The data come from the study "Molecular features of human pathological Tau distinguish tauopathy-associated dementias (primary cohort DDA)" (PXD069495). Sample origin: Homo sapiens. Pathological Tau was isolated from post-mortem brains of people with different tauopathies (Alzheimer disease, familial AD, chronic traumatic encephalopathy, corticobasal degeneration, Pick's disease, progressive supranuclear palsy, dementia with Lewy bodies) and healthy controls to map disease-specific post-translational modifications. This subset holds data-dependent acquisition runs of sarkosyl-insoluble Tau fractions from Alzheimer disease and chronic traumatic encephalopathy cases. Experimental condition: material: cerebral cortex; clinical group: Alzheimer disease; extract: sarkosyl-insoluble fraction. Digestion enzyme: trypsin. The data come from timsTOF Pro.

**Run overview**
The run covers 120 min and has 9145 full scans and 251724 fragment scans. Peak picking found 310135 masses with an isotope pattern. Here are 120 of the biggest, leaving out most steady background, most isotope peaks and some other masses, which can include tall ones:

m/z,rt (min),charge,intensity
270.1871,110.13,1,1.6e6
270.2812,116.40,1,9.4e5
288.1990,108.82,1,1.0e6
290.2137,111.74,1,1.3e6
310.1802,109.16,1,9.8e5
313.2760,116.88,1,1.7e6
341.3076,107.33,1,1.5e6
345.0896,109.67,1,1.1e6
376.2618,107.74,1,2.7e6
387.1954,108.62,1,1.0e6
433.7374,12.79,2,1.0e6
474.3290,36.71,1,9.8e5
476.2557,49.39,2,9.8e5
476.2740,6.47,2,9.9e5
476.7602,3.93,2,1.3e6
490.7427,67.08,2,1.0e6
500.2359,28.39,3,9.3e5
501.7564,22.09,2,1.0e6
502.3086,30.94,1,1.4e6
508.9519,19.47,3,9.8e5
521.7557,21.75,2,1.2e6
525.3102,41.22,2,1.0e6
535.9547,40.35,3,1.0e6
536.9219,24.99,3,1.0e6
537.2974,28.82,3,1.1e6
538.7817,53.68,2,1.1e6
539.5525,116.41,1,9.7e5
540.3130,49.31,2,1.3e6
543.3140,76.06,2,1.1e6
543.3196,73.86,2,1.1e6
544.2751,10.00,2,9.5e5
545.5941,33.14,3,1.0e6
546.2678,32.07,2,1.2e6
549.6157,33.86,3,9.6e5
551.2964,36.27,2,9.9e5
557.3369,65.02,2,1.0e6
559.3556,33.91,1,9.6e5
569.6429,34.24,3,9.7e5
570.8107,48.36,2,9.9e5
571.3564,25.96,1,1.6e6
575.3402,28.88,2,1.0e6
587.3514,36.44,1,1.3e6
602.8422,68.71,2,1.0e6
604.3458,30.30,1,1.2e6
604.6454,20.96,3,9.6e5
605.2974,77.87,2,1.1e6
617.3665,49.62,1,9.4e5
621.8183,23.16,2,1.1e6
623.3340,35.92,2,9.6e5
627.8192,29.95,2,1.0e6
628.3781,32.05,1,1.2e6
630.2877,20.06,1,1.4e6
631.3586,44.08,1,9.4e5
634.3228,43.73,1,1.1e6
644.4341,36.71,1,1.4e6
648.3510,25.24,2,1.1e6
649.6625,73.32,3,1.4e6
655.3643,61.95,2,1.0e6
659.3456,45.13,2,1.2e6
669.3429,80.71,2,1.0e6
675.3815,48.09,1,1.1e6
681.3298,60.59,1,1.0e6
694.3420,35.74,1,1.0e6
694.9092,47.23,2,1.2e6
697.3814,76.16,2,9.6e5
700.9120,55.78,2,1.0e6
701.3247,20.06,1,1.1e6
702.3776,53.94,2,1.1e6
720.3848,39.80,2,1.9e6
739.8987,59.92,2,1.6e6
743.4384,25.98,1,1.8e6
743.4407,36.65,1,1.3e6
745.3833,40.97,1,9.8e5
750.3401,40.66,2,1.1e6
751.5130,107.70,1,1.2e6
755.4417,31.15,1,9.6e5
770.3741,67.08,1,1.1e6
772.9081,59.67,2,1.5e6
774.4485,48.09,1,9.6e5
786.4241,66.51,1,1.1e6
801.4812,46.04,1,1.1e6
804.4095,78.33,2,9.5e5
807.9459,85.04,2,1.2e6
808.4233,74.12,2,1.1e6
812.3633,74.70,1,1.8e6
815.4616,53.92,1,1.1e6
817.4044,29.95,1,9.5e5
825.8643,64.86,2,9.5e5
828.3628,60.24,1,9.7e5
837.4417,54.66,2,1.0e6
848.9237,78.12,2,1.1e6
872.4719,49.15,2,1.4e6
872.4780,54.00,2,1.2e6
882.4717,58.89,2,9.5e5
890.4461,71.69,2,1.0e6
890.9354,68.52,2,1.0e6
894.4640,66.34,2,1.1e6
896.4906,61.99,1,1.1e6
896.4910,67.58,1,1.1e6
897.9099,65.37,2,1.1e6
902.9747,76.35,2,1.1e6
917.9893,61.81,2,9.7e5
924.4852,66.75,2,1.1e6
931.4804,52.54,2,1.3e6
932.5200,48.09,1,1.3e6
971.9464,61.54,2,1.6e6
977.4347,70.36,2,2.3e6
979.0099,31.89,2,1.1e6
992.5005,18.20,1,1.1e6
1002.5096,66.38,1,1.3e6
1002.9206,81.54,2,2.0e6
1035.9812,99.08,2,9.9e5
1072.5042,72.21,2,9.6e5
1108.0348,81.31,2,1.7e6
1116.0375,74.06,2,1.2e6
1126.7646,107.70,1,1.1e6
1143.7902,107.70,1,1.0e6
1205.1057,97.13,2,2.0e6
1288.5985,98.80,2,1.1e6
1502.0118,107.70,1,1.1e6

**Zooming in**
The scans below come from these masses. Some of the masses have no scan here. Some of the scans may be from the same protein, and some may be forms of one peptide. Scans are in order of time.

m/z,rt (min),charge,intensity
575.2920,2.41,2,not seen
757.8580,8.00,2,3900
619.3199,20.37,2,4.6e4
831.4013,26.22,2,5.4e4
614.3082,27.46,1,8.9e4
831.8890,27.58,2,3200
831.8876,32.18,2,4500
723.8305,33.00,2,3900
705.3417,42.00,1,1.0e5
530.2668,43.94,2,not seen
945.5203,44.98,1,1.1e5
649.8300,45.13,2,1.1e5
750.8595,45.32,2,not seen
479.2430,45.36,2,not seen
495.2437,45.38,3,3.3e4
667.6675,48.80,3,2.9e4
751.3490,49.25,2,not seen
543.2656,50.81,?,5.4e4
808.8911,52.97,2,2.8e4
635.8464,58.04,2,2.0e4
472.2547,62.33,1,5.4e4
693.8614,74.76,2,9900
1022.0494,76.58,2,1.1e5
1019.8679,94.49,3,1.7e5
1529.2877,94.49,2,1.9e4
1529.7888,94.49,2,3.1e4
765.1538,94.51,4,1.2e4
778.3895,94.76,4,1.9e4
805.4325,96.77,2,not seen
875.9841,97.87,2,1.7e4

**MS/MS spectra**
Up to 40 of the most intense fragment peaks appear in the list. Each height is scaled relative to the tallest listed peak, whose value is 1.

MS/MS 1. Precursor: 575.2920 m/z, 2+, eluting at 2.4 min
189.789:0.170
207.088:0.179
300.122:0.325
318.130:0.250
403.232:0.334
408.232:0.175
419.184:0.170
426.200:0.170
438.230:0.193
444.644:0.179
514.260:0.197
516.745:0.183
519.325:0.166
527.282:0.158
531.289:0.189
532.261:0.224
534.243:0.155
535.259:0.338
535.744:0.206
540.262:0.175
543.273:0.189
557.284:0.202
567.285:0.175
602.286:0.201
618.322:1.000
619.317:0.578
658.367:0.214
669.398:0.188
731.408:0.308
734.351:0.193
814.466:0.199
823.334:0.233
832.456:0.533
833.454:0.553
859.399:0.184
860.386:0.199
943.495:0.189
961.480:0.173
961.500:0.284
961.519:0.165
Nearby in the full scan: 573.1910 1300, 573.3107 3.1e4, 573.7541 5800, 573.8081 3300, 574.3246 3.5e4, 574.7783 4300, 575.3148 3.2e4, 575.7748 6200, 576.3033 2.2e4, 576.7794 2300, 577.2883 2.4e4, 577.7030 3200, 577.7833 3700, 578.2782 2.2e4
Assignments: b3-18 (300.122) | b3 (318.130) | y4 (403.232) | b4 (419.184) | y5 (531.289) | b5 (532.261) | y6 (618.322) | y7 (731.408) | y8 (832.456) | y8 iso1 (833.454) | y9-18 (943.495) | y9 (961.500)
Suggested sequence: TSETLSQAGQK
Match confidence: 99%
From: Tumor protein D52 (TPD52, P55327)

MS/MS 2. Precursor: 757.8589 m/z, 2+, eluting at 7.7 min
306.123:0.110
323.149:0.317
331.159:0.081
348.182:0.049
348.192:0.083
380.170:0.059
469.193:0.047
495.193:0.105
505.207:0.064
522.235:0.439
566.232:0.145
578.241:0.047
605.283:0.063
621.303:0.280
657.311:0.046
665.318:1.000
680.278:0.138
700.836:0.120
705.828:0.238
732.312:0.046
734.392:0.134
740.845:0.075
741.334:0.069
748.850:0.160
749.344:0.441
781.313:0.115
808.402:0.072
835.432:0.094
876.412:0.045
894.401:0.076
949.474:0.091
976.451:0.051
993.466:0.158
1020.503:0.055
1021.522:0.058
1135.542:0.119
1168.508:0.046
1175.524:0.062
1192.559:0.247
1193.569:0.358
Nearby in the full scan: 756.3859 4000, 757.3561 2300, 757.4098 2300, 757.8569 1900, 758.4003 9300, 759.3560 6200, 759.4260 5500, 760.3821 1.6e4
Assignments: b3-17 (306.123) | b3 (323.149) | y3-17 (331.159) | y3 (348.192) | b4 (380.170) | b5 (495.193) | y4-17 (505.207) | y4 (522.235) | b6 (566.232) | y5 (621.303) | y12^2 (665.318) | b7 (680.278) | y13^2 (700.836) | y6 (734.392) | precursor-18^2 (748.850) | precursor-17^2 (749.344) | b8 (781.313) | y7 (835.432) | b9-18 (876.412) | b9 (894.401) | y8 (949.474) | b10-17 (976.451) | b10 (993.466) | y9 (1020.503) | y10 (1135.542) | y11-17 (1175.524) | y11 (1192.559) | y11 iso1 (1193.569)
Suggested sequence: NAHGDANTIVC(+71.04)NSK
Match confidence: 99%
From: Galectin-1 (LGALS1, P09382)

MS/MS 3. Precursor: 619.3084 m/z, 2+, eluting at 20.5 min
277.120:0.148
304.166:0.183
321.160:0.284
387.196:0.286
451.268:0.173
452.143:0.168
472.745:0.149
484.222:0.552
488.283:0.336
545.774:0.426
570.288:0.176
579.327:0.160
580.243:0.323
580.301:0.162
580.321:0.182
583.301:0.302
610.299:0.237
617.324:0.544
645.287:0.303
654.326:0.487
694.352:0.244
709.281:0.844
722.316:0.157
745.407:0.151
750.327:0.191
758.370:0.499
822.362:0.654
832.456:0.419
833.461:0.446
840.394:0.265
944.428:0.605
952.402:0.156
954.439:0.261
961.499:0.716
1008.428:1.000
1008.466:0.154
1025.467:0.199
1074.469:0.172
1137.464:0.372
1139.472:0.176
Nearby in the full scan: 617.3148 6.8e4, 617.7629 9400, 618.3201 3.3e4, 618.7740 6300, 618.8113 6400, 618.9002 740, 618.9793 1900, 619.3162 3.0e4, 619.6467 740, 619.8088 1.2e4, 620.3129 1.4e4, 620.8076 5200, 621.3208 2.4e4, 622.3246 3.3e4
Assignments: b2 (277.120) | y2 (304.166) | y8-17^2 (472.745) | y4 (488.283) | y9^2 (545.774) | precursor-18^2 (610.299) | y5 (617.324) | y6 (745.407) | b6 (750.327) | y7 (832.456) | y7 iso1 (833.461) | y8 (961.499)
Suggested sequence: FEESKELAER
Match confidence: 99%
From: Endophilin-A3 (SH3GL3, Q99963)

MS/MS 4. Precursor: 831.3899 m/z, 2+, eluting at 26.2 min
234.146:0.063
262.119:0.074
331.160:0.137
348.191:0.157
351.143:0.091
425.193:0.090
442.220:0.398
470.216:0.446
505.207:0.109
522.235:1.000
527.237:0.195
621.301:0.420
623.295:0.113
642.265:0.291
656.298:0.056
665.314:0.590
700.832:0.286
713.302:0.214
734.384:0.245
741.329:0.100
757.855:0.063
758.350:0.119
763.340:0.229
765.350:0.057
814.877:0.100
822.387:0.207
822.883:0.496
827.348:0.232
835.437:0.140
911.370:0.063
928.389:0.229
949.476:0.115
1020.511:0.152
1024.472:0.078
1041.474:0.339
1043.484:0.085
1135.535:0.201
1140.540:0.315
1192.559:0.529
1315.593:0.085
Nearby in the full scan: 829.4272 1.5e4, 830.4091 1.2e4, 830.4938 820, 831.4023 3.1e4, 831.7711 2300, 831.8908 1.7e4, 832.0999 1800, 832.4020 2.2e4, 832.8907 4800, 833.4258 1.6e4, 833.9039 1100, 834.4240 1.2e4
Against scan 2, the neutral mass is about 147.06 Da heavier. Recurring here: that scan's y6, y7, y8, y9, y10, y11, y12^2 and y13^2. Shifted by that mass: scan 2's b3 to 470.216 (b4 here), b4 to 527.237 (b5 here), b5 to 642.265 (b6 here), b6 to 713.302 (b7 here), b7 to 827.348 (b8 here).
Assignments: y2 (234.146) | b2 (262.119) | y3-17 (331.160) | y3 (348.191) | a4 (442.220) | b4 (470.216) | y4-17 (505.207) | y4 (522.235) | b5 (527.237) | y5 (621.301) | b6 (642.265) | y12-18^2 (656.298) | y12^2 (665.314) | y13^2 (700.832) | b7 (713.302) | y6 (734.384) | y14^2 (757.855) | precursor-18^2 (822.387) | precursor-17^2 (822.883) | b8 (827.348) | y7 (835.437) | b9-17 (911.370) | b9 (928.389) | y8 (949.476) | y9 (1020.511) | b10 (1041.474) | y10 (1135.535) | b11 (1140.540) | y11 (1192.559)
Suggested sequence: FNAHGDANTIVC(+71.04)NSK
Match confidence: 99%
From: Galectin-1 (LGALS1, P09382)

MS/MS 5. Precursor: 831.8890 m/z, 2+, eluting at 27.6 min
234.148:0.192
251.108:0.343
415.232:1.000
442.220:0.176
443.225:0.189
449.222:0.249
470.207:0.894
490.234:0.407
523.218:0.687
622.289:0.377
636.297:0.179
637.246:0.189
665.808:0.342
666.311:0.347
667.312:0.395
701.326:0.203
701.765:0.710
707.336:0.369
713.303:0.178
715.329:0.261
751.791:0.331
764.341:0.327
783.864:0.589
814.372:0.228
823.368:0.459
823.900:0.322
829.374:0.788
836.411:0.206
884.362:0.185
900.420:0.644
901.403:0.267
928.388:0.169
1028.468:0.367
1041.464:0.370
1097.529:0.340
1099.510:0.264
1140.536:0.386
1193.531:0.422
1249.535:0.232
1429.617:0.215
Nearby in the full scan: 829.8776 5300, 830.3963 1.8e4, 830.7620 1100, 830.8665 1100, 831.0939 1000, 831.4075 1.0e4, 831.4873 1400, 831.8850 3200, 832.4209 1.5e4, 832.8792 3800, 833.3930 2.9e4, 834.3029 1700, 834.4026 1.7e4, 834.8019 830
Relative to scan 4, the neutral mass is about 1.00 Da heavier. Shared peaks include that scan's b4, b7, b9, b10, b11 and y2. Shifted by that mass, divided by the ion's charge: scan 4's y5 to 622.289, y11 to 1193.531, y12^2 to 665.808, y13^2 to 701.326.
Assignments: y2 (234.148) | a4 (442.220) | b4 (470.207) | y4 (523.218) | y5 (622.289) | y12^2 (665.808) | y12^2 iso1 (666.311) | y13^2 (701.326) | b7 (713.303) | precursor-17^2 (823.368) | y7 (836.411) | b9 (928.388) | b10 (1041.464) | b11 (1140.536) | y11 (1193.531) | b13 (1429.617)
Suggested sequence: FNAHGDANTIVC(+71.04)N(+0.98)SK
Match confidence: 99%
From: Galectin-1 (LGALS1, P09382)

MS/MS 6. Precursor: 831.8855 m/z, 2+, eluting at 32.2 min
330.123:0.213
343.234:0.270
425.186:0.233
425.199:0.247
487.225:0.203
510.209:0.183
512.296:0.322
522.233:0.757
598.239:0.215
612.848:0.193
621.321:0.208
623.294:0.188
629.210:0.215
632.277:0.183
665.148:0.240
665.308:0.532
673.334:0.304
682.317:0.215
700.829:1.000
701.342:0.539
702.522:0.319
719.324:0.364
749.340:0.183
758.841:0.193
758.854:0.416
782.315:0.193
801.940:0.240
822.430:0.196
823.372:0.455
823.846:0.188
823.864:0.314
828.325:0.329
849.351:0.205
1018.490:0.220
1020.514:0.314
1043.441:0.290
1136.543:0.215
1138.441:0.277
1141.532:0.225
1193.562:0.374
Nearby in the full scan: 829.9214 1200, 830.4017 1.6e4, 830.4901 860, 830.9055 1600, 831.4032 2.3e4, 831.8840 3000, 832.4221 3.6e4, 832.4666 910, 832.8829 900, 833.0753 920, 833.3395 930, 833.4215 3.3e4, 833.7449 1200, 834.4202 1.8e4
Compared with scan 4, this peptide measures about 0.99 Da heavier. The peaks in common include that scan's y4, y9, y12^2 and y13^2. Shifted by that mass: that scan's b8 to 828.325, b11 to 1141.532.
Assignments: b5-18 (510.209) | y4 (522.233) | y12^2 (665.308) | y13^2 (700.829) | y14-18^2 (749.340) | b14^2 (758.841) | precursor-17^2 (823.372) | b8 (828.325) | y9 (1020.514) | b11 (1141.532)
Suggested sequence: FN(+0.98)AHGDANTIVC(+71.04)NSK
Match confidence: 70%
From: Galectin-1 (LGALS1, P09382), if the peptide is right

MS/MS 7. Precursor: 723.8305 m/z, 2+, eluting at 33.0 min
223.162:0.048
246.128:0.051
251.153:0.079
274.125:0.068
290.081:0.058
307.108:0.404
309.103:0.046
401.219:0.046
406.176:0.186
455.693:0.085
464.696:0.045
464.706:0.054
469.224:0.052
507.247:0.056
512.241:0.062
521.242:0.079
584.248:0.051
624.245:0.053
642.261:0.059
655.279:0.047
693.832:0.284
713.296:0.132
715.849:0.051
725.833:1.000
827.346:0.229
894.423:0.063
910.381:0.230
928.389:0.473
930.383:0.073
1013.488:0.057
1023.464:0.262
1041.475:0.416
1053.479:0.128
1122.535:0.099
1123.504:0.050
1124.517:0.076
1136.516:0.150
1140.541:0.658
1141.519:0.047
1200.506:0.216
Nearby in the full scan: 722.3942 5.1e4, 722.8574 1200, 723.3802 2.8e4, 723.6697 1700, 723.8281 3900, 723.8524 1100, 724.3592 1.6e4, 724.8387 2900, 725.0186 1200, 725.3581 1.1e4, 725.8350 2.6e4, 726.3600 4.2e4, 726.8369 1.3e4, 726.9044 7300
Against scan 4, the neutral mass is about 215.12 Da lighter. Recurring here: scan 4's b6, b7, b8, b9, b10 and b11. Moved by the same mass: scan 4's y4 to 307.108 (y2 here), y5 to 406.176 (y3 here).
Assignments: y2-17 (290.081) | y2 (307.108) | y3 (406.176) | b9-18^2 (455.693) | b9^2 (464.696) | b10-18^2 (512.241) | b10^2 (521.242) | b6-18 (624.245) | b6 (642.261) | b7 (713.296) | b8 (827.346) | b9-18 (910.381) | b9 (928.389) | b10-18 (1023.464) | b10 (1041.475) | b11-18 (1122.535) | b11-17 (1123.504) | b11 (1140.541)
Suggested sequence: FNAHGDANTIVC(+71.04)N
Match confidence: 99%
From: Galectin-1 (LGALS1, P09382)

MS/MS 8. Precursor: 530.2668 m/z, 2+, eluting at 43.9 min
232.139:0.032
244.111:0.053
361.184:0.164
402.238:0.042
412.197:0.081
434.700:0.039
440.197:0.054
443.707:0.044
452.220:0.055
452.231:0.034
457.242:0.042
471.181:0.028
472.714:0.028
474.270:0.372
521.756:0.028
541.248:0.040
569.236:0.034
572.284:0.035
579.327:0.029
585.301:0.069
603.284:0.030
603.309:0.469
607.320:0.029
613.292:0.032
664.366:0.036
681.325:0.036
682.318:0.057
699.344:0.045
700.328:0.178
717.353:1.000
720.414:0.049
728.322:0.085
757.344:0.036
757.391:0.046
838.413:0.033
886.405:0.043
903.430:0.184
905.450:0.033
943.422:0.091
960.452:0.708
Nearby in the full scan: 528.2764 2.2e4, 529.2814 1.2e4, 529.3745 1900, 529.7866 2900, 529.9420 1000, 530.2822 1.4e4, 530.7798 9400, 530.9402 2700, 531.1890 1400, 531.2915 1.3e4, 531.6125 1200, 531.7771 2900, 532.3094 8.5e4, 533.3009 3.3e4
Assignments: y2 (232.139) | y3 (361.184) | b4-17 (440.197) | y7-17^2 (443.707) | y7^2 (452.220) | y4-17 (457.242) | y4 (474.270) | precursor-17^2 (521.756) | b5-17 (569.236) | y5-18 (585.301) | y5 (603.309) | b6-17 (682.318) | b6 (699.344) | y6-17 (700.328) | y6 (717.353) | y7-17 (886.405) | y7 (903.430) | y8-17 (943.422) | y8 (960.452)
Suggested sequence: VGWNELEGR
Match confidence: 99%
From: Pterin-4-alpha-carbinolamine dehydratase (PCBD1, P61457)

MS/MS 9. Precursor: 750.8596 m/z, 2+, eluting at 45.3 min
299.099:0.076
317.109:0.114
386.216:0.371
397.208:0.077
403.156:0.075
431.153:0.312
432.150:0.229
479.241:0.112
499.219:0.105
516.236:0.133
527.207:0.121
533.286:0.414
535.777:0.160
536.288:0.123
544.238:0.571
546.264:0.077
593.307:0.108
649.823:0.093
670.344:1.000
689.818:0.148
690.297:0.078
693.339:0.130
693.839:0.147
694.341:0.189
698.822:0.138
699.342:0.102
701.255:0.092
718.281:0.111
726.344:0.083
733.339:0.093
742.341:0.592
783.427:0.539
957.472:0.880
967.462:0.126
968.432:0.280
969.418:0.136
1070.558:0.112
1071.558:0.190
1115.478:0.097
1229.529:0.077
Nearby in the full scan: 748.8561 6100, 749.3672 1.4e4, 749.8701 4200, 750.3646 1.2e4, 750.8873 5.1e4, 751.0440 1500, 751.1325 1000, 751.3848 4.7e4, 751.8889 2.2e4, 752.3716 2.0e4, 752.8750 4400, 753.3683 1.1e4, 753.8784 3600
Assignments: b3-18 (299.099) | b3 (317.109) | y3 (386.216) | a4 (403.156) | b4 (431.153) | y7^2 (479.241) | b5-17 (527.207) | y4 (533.286) | y8^2 (535.777) | b5 (544.238) | y10^2 (649.823) | y5 (670.344) | y11^2 (693.339) | y11^2 iso1 (693.839) | y11^2 iso2 (694.341) | b6-17 (701.255) | b6 (718.281) | precursor-17^2 (742.341) | y6 (783.427) | y7 (957.472) | b8 (968.432) | y8 (1070.558) | b9 (1115.478) | b10 (1229.529)
Suggested sequence: DSNNLC(+71.04)LHFNPR
Match confidence: 99%
From: Galectin-1 (LGALS1, P09382)

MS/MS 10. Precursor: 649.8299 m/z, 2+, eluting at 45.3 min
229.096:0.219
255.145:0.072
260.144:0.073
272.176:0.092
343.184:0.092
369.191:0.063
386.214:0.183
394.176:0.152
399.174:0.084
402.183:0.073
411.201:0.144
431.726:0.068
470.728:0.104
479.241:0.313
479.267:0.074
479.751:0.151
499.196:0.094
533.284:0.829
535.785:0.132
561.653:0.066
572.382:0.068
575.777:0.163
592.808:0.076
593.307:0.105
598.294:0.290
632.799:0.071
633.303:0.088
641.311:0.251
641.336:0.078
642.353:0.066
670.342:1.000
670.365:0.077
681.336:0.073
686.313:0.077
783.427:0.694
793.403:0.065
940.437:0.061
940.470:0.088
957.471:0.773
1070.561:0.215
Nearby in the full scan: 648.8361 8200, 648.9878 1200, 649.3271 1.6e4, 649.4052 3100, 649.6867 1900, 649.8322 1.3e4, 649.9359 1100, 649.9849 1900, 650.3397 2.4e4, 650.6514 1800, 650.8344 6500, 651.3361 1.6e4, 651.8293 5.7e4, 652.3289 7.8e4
Against scan 9, this peptide measures about 202.06 Da lighter. Recurring here: scan 9's y3, y4, y5, y6, y7, y7^2, y8 and y8^2. Moved by the same mass: that scan's b4 to 229.096 (b2 here).
Assignments: b2 (229.096) | y2-17 (255.145) | y2 (272.176) | y3-17 (369.191) | y3 (386.214) | NLC(+71.04) internal (402.183) | y7-17^2 (470.728) | y7^2 (479.241) | b4-17 (499.196) | y4 (533.284) | y8^2 (535.785) | y9^2 (592.808) | y9^2 iso1 (593.307) | precursor-17^2 (641.311) | y5 (670.342) | y6 (783.427) | y7-17 (940.437) | y7 (957.471) | y8 (1070.561)
Suggested sequence: NNLC(+71.04)LHFNPR
Match confidence: 99%
From: Galectin-1 (LGALS1, P09382)

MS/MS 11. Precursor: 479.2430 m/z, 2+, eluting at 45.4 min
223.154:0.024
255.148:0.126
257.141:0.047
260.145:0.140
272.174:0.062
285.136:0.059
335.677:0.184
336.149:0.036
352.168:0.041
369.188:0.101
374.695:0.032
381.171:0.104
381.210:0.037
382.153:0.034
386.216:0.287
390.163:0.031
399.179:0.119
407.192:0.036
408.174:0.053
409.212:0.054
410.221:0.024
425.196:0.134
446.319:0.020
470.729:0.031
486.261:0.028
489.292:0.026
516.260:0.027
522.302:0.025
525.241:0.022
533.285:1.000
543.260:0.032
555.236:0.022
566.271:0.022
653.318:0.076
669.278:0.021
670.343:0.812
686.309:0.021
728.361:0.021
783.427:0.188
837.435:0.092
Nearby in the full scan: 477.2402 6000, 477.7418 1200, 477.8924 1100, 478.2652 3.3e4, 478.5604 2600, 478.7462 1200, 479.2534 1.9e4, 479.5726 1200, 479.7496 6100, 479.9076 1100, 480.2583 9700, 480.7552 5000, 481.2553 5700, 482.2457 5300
Compared with scan 10, this peptide measures about 341.17 Da lighter. Shared peaks include that scan's y2, y3, y4, y5 and y6.
Assignments: y2-17 (255.148) | HF-28 internal (257.141) | a2 (260.145) | y2 (272.174) | HF internal (285.136) | y5^2 (335.677) | y3-17 (369.188) | y3 (386.216) | HFN internal (399.179) | b3 (425.196) | precursor-17^2 (470.729) | y4-17 (516.260) | y4 (533.285) | y5-17 (653.318) | b5-17 (669.278) | y5 (670.343) | b5 (686.309) | y6 (783.427)
Suggested sequence: C(+71.04)LHFNPR
Match confidence: 99%
From: Galectin-1 (LGALS1, P09382)

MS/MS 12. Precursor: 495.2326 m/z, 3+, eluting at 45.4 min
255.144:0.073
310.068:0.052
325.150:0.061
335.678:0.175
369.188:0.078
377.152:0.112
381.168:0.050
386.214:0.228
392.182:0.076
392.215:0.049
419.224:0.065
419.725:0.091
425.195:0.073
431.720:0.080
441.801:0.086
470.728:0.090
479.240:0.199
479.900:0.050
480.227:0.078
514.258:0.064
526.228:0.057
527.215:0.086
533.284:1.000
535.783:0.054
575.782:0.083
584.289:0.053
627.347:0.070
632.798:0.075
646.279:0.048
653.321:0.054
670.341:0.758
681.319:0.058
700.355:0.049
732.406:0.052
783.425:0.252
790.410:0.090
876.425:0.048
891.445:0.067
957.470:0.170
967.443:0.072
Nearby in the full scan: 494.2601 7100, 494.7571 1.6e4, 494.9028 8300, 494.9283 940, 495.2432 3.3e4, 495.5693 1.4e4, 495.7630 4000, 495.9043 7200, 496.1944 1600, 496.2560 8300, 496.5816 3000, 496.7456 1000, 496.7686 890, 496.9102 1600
Against scan 9, the neutral mass is about 17.03 Da lighter. The peaks in common include scan 9's y3, y4, y5, y6, y7, y7^2 and y8^2. Moved by the same mass: that scan's b5 to 527.215.
Assignments: y2-17 (255.144) | NN(-17.03)L internal (325.150) | y5^2 (335.678) | y3-17 (369.188) | y3 (386.214) | y6^2 (392.215) | C(+71.04)LH internal (425.195) | y7-17^2 (470.728) | y7^2 (479.240) | b5 (527.215) | y4 (533.284) | y8^2 (535.783) | y9-17^2 (575.782) | y9^2 (584.289) | y10-17^2 (632.798) | b11-18^2 (646.279) | y5-17 (653.321) | y5 (670.341) | y6 (783.425) | y7 (957.470)
Suggested sequence: DSNN(-17.03)LC(+71.04)LHFNPR
Match confidence: 70%
Runners-up: DSN(-17.03)NLC(+71.04)LHFNPR (prob. 5%)
The peaks do not settle the modification site.
From: Galectin-1 (LGALS1, P09382), if the peptide is right

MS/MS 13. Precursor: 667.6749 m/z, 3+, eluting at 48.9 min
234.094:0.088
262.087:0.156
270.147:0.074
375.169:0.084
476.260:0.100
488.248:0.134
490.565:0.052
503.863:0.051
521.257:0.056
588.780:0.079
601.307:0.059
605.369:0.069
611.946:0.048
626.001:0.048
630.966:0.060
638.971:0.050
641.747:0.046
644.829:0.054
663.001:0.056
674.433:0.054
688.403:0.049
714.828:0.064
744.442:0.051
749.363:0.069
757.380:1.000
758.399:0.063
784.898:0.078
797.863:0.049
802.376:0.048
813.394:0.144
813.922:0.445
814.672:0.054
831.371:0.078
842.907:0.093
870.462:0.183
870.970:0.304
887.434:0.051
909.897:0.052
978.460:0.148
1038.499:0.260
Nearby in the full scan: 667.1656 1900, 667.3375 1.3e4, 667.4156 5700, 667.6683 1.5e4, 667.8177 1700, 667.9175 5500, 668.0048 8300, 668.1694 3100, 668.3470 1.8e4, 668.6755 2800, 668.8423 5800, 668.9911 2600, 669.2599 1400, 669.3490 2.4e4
Assignments: a2 (234.094) | b2 (262.087) | b3 (375.169) | PQLH internal (476.260) | b4 (488.248) | y6 (601.307) | y12^2 (644.829) | y14^2 (757.380) | y8 (813.394) | y15^2 (813.922) | y16^2 (870.462) | y16^2 iso1 (870.970) | y10 (1038.499)
Suggested sequence: SC(+71.04)LLPQLHPQPDSGPQGR
Match confidence: 90%
From: Geranylgeranyl transferase type-2 subunit alpha (RABGGTA, Q92696)

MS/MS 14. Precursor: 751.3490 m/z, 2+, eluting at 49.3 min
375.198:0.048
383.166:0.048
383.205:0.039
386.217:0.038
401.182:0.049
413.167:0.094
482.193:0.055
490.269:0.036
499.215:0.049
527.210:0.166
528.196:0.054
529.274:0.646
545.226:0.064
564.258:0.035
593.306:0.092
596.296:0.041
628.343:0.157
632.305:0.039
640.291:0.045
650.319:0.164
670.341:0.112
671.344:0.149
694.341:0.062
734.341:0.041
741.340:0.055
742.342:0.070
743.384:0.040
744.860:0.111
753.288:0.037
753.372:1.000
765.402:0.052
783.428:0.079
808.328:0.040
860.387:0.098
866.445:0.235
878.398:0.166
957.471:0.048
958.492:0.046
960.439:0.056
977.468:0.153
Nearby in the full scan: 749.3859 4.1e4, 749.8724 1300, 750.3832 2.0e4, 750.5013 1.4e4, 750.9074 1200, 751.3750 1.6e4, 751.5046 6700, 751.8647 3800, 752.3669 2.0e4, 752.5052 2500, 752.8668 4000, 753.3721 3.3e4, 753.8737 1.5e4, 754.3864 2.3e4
Compared with scan 9, the neutral mass is about 0.98 Da heavier. The peaks in common include scan 9's y3, y5, y6 and y7. Moved by the same mass, divided by the ion's charge: that scan's b5 to 545.226, y10^2 to 650.319.
Assignments: y3 (386.217) | b5-18 (527.210) | b5-17 (528.196) | b5 (545.226) | y10^2 (650.319) | y5 (670.341) | precursor-18^2 (742.342) | y6 (783.428) | y7 (957.471)
Suggested sequence: DSN(+0.98)NLC(+71.04)LHFNPR
Match confidence: 55%
Runners-up: DSNN(+0.98)LC(+71.04)LHFNPR (prob. 25%)
The peaks do not settle the modification site.
From: Galectin-1 (LGALS1, P09382), if the peptide is right

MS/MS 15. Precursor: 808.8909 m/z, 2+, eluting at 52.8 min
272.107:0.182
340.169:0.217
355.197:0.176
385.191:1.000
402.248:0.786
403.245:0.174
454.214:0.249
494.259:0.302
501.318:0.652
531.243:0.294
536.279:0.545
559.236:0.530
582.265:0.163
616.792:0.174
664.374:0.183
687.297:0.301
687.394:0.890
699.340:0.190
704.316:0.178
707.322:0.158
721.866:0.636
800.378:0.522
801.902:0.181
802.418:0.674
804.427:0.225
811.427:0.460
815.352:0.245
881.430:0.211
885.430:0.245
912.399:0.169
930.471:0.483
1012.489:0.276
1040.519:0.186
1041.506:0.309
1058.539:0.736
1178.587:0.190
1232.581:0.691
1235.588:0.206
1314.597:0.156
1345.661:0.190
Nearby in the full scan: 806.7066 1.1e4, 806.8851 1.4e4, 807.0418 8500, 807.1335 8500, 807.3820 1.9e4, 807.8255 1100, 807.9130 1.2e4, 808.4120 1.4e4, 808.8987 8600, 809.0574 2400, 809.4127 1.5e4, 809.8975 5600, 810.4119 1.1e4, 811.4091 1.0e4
Assignments: b2 (272.107) | b3 (385.191) | y3 (402.248) | y4 (501.318) | a4 (531.243) | b4 (559.236) | y9^2 (616.792) | b5 (687.297) | y5 (687.394) | y11^2 (721.866) | precursor-17^2 (800.378) | y6 (802.418) | b6 (815.352) | y7 (930.471) | y8-18 (1040.519) | y8-17 (1041.506) | y8 (1058.539) | y9 (1232.581) | b10 (1314.597) | y10 (1345.661)
Suggested sequence: C(+71.04)PLC(+71.04)QQDWVVQR
Match confidence: 99%
From: RING-box protein 2 (RNF7, Q9UBF6)

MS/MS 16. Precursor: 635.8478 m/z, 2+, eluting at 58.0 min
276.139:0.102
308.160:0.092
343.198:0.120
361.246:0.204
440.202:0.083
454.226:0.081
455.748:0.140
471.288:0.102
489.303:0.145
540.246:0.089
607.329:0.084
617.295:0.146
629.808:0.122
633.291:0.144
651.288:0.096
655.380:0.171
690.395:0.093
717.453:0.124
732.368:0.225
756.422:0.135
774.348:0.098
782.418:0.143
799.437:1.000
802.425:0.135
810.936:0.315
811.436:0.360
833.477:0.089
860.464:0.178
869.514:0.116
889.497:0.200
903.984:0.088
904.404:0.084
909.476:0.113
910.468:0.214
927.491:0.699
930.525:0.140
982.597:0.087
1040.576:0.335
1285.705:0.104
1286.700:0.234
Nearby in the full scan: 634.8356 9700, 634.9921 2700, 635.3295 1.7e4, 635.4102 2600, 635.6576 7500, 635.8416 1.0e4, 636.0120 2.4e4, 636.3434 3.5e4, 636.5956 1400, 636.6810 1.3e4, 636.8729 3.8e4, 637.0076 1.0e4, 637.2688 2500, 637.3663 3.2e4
Assignments: TLQ internal (343.198) | y3 (361.246) | b4-18 (454.226) | y4-18 (471.288) | y4 (489.303) | YFQT internal (540.246) | b5-18 (617.295) | y6-17 (782.418) | y6 (799.437) | y7-18 (909.476) | y7-17 (910.468) | y7 (927.491) | y8 (1040.576)
Suggested sequence: ETLQYFQTLK
Match confidence: 90%
From: Geranylgeranyl transferase type-2 subunit alpha (RABGGTA, Q92696)

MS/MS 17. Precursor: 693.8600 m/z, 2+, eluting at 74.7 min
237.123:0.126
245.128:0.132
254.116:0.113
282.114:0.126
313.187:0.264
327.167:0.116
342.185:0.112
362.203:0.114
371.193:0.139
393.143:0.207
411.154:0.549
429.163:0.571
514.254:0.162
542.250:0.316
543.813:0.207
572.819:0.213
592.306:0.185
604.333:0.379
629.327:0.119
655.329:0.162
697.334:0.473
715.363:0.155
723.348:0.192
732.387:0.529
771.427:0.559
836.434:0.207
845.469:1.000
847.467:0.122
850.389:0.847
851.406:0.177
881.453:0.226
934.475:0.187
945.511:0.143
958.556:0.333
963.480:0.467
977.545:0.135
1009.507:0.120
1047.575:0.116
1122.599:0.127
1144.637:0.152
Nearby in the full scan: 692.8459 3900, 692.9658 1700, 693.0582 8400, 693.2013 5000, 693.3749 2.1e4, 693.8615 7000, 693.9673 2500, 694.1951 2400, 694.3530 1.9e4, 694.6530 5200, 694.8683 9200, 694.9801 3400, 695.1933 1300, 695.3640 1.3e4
Assignments: b3-18 (282.114) | y3 (362.203) | LQE internal (371.193) | b4-18 (411.154) | b4 (429.163) | a5 (514.254) | b5 (542.250) | y5 (604.333) | y11-18^2 (629.327) | b6 (655.329) | y6-17 (715.363) | y6 (732.387) | y7 (845.469) | y8 (958.556)
Suggested sequence: (-17.03)-QSTEILQELQSK
Match confidence: 90%
From: Endophilin-A3 (SH3GL3, Q99963)

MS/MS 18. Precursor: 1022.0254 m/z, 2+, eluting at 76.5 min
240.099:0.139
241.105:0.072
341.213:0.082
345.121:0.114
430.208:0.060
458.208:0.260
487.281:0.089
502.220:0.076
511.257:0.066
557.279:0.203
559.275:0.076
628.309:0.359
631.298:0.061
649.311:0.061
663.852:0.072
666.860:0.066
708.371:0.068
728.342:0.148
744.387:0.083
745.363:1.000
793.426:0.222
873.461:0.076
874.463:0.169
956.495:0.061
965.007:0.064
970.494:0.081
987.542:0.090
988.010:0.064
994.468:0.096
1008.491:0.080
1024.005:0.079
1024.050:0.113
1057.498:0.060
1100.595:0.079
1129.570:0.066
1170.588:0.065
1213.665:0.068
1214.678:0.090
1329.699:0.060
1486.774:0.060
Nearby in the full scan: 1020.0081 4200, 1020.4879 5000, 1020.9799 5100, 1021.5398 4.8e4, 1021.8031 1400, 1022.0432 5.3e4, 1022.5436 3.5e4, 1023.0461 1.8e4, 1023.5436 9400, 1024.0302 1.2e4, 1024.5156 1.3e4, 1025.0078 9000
Assignments: y5-17 (631.298) | y6-17 (728.342) | y6 (745.363) | y7 (873.461) | y17-17^2 (956.495) | y17^2 (965.007) | b10 (1057.498) | y9 (1100.595) | b11 (1170.588) | y10 (1213.665) | y10 iso1 (1214.678)
Suggested sequence: (+43.01)-AC(+71.04)GLVASNLNLKPGEC(+71.04)LR
Match confidence: 35%
From: Galectin-1 (LGALS1, P09382), if the peptide is right

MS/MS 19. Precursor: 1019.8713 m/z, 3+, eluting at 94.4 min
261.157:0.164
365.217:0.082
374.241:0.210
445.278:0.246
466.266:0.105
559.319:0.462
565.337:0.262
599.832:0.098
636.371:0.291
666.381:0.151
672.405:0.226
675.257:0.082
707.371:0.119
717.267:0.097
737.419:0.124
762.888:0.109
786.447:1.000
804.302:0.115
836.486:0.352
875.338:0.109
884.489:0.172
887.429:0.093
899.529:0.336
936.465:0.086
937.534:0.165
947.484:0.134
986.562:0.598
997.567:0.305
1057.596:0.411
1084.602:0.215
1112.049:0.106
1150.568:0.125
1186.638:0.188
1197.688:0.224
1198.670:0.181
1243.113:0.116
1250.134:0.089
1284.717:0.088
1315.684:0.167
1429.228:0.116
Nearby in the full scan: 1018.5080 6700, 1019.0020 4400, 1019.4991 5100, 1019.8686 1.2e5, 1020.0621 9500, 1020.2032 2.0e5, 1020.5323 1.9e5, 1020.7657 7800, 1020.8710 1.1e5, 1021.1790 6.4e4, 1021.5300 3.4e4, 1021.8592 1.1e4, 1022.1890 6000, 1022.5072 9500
Assignments: y2 (261.157) | VPPA internal (365.217) | y3 (374.241) | y4 (445.278) | b5 (466.266) | y5 (559.319) | b6 (565.337) | b7 (666.381) | y6 (672.405) | y7 (786.447) | b9 (836.486) | y17^2 (887.429) | y8 (899.529) | b10 (937.534) | y9 (986.562) | y10 (1057.596) | b11 (1084.602) | y11 (1186.638) | b12 (1197.688) | b13 (1284.717) | y12 (1315.684) | y28^2 (1429.228)
Suggested sequence: TVPPAVTGITFLSGGQSEEEASINLNAINK
Match confidence: 99%
From: Fructose-bisphosphate aldolase A (ALDOA, P04075)

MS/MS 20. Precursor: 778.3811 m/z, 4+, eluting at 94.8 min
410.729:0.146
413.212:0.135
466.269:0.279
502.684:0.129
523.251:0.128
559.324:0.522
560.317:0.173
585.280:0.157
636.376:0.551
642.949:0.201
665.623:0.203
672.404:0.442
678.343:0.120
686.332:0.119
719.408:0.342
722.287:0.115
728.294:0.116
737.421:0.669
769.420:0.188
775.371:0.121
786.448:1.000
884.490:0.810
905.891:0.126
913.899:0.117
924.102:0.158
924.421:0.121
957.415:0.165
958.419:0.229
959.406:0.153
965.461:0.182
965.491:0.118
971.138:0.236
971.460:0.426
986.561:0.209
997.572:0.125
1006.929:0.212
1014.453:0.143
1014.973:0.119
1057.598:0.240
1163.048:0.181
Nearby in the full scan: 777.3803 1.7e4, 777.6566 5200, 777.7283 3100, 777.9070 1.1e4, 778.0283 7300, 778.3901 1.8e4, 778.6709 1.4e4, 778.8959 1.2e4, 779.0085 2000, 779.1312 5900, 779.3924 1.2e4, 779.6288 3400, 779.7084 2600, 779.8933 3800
Assignments: b5 (466.269) | y5 (559.324) | y6 (672.404) | y7-17 (769.420) | y7 (786.448) | y17^2 (913.899) | y18^2 (957.415) | y9 (986.561) | y10 (1057.598)
Suggested sequence: TVPPAVTGITFLSGGQSEEEASINLNAINK with an iron(III) ion in place of three protons (+52.911 Da) (unlocalised)
Match confidence: 40%
From: Fructose-bisphosphate aldolase A (ALDOA, P04075), if the peptide is right

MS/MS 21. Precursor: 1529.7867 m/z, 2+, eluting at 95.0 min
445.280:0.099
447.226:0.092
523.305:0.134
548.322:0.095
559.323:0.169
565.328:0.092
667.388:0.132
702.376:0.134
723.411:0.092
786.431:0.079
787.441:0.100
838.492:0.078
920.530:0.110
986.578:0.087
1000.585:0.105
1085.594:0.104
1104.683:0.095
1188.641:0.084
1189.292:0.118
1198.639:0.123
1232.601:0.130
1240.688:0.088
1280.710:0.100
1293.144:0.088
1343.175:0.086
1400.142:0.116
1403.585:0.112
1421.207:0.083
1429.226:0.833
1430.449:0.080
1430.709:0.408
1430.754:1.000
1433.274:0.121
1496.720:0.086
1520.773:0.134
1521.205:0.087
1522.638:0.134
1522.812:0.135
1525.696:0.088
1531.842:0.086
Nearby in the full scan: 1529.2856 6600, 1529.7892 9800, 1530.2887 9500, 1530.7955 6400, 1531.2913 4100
Assignments: y4 (445.280) | y5 (559.323) | b6 (565.328) | b8 (723.411) | y7 (786.431) | y7 iso1 (787.441) | y9 (986.578) | y28^2 (1429.226) | precursor-17^2 (1520.773)
Suggested sequence: TVPPAVTGITFLSGGQSEEEASINLNAINK as its M+1 isotope
Match confidence: 20%
Runners-up: TVPPAVTGITFLSGGQSEEEASIN(+0.98)LNAINK (prob. 5%)
The 1 Da shift has two readings: isotope or deamidation.
From: Fructose-bisphosphate aldolase A (ALDOA, P04075), if the peptide is right

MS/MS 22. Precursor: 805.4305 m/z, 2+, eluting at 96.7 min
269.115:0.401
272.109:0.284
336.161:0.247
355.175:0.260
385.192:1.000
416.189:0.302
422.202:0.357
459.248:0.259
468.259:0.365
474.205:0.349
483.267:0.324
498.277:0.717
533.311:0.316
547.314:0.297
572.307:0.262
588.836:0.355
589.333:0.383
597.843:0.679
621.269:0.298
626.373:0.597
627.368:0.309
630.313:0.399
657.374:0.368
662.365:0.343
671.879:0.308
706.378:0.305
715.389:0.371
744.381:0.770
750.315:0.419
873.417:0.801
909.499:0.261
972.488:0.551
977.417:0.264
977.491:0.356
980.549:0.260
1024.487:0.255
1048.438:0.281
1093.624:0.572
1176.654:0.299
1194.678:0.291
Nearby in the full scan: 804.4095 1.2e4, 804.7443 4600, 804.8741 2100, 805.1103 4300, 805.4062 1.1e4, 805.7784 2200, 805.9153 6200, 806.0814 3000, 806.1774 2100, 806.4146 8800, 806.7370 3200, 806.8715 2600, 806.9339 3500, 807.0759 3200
Assignments: y2 (269.115) | b2 (272.109) | b3 (385.192) | y3 (416.189) | b4 (498.277) | b9^2 (547.314) | b10-18^2 (588.836) | b10-17^2 (589.333) | b10^2 (597.843) | b5 (626.373) | y5 (630.313) | b11-18^2 (662.365) | b12-17^2 (706.378) | b7 (909.499) | b8 (980.549) | b9 (1093.624) | b10-18 (1176.654) | b10 (1194.678)
Suggested sequence: C(+71.04)PLLKPWALTFSY
Match confidence: 99%
From: Fructose-bisphosphate aldolase A (ALDOA, P04075)

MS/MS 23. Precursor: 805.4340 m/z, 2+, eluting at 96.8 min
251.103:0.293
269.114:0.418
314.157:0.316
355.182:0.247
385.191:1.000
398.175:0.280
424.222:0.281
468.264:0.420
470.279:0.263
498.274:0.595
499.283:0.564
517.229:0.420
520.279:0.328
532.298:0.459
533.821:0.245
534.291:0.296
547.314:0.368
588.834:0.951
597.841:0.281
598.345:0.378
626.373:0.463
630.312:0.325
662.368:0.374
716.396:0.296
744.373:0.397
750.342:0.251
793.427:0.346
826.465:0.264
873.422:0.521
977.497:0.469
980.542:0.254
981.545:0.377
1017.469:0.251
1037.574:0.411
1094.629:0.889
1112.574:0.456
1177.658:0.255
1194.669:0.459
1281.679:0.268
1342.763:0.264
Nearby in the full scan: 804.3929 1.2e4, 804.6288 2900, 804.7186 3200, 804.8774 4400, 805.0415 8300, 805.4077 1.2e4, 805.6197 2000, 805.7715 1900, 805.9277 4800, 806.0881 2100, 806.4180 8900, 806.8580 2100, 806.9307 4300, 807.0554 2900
Same precursor as scan 22 and at about the same time. The peaks in common include scan 22's b4, b5, b8, b9^2, b10, b10^2, y2 and y5.
Assignments: y2-18 (251.103) | y2 (269.114) | b3 (385.191) | y3-18 (398.175) | PWAL internal (468.264) | a4 (470.279) | b4 (498.274) | y4 (517.229) | b9^2 (547.314) | b10-18^2 (588.834) | b10^2 (597.841) | b10^2 iso1 (598.345) | b5 (626.373) | y5 (630.312) | b11-18^2 (662.368) | b8 (980.542) | y9 (1112.574) | b10-17 (1177.658) | b10 (1194.669)
Suggested sequence: C(+71.04)PLLKPWALTFSY
Match confidence: 99%
From: Fructose-bisphosphate aldolase A (ALDOA, P04075)

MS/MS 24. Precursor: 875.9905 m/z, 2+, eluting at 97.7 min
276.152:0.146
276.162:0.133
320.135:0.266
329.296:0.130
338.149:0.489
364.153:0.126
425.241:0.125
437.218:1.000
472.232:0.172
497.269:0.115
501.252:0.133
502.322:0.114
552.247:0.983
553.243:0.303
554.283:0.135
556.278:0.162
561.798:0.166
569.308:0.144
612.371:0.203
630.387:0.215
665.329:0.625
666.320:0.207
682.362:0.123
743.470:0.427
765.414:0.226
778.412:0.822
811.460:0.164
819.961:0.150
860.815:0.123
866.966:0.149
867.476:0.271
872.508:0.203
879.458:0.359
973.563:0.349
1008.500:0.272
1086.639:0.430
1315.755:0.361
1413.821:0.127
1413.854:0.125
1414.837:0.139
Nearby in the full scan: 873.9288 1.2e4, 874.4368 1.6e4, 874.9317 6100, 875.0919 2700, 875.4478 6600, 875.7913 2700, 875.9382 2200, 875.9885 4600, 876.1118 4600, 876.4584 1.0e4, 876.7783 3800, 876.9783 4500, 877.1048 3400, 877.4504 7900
Assignments: y2 (276.152) | b3-18 (320.135) | b3 (338.149) | b4 (437.218) | y4 (502.322) | b5 (552.247) | y5-18 (612.371) | y5 (630.387) | b6 (665.329) | y6 (743.470) | b7 (778.412) | precursor-18^2 (866.966) | precursor-17^2 (867.476) | y7 (872.508) | b8 (879.458) | y8 (973.563) | b9 (1008.500) | y9 (1086.639) | y12 (1413.821) | y12 iso1 (1414.837)
Suggested sequence: (+42.01)-ASHVDLLTELQLLEK
Match confidence: 99%
From: Protein phosphatase 1 regulatory inhibitor subunit 16B (PPP1R16B, Q96T49)

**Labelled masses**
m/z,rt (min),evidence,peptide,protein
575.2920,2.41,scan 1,TSETLSQAGQK,TPD52
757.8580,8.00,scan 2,NAHGDANTIVC(+71.04)NSK,LGALS1
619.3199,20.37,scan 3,FEESKELAER,SH3GL3
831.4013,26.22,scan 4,FNAHGDANTIVC(+71.04)NSK,LGALS1
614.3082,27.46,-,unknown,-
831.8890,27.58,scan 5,FNAHGDANTIVC(+71.04)N(+0.98)SK,LGALS1
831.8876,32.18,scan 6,FN(+0.98)AHGDANTIVC(+71.04)NSK (uncertain),"LGALS1, if the peptide is right"
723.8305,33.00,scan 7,FNAHGDANTIVC(+71.04)N,LGALS1
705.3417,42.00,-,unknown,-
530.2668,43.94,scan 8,VGWNELEGR,PCBD1
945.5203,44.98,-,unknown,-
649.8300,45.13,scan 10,NNLC(+71.04)LHFNPR,LGALS1
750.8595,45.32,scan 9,DSNNLC(+71.04)LHFNPR,LGALS1
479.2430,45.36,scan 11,C(+71.04)LHFNPR,LGALS1
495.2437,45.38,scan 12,DSNN(-17.03)LC(+71.04)LHFNPR (uncertain),"LGALS1, if the peptide is right"
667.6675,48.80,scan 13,SC(+71.04)LLPQLHPQPDSGPQGR,RABGGTA
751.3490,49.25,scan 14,DSN(+0.98)NLC(+71.04)LHFNPR (uncertain),"LGALS1, if the peptide is right"
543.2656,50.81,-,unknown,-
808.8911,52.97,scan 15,C(+71.04)PLC(+71.04)QQDWVVQR,RNF7
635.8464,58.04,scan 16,ETLQYFQTLK,RABGGTA
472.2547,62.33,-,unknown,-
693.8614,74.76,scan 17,(-17.03)-QSTEILQELQSK,SH3GL3
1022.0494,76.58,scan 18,(+43.01)-AC(+71.04)GLVASNLNLKPGEC(+71.04)LR (only a guess),"LGALS1, if the peptide is right"
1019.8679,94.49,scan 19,TVPPAVTGITFLSGGQSEEEASINLNAINK,ALDOA
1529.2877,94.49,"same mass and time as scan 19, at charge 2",TVPPAVTGITFLSGGQSEEEASINLNAINK,ALDOA
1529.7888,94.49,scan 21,TVPPAVTGITFLSGGQSEEEASINLNAINK as its M+1 isotope (only a guess),"ALDOA, if the peptide is right"
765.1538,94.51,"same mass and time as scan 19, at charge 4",TVPPAVTGITFLSGGQSEEEASINLNAINK,ALDOA
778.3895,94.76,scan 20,TVPPAVTGITFLSGGQSEEEASINLNAINK with an iron(III) ion in place of three protons (+52.911 Da); the site is not settled (only a guess),"ALDOA, if the peptide is right"
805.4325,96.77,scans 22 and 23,C(+71.04)PLLKPWALTFSY,ALDOA
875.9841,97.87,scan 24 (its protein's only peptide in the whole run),(+42.01)-ASHVDLLTELQLLEK,PPP1R16B (rests on one peptide)

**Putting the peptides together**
- Scans 2, 4, 5, 7, 9, 10 and 11: 6 peptides of Galectin-1 (LGALS1, P09382). These scans cover residues 38-64 of its 135 residues. Scans 6, 12, 14 and 18 may belong here too.
- Scans 3 and 17: 2 peptides of Endophilin-A3 (SH3GL3, Q99963). These scans cover residues 190-199 and 228-239 of its 347 residues.
- Scans 13 and 16: 2 peptides of Geranylgeranyl transferase type-2 subunit alpha (RABGGTA, Q92696). These scans cover residues 185-202 and 403-412 of its 567 residues.
- Scans 19, 22 and 23: 2 peptides of Fructose-bisphosphate aldolase A (ALDOA, P04075). These scans cover residues 260-302 of its 364 residues. Scans 20 and 21 may belong here too.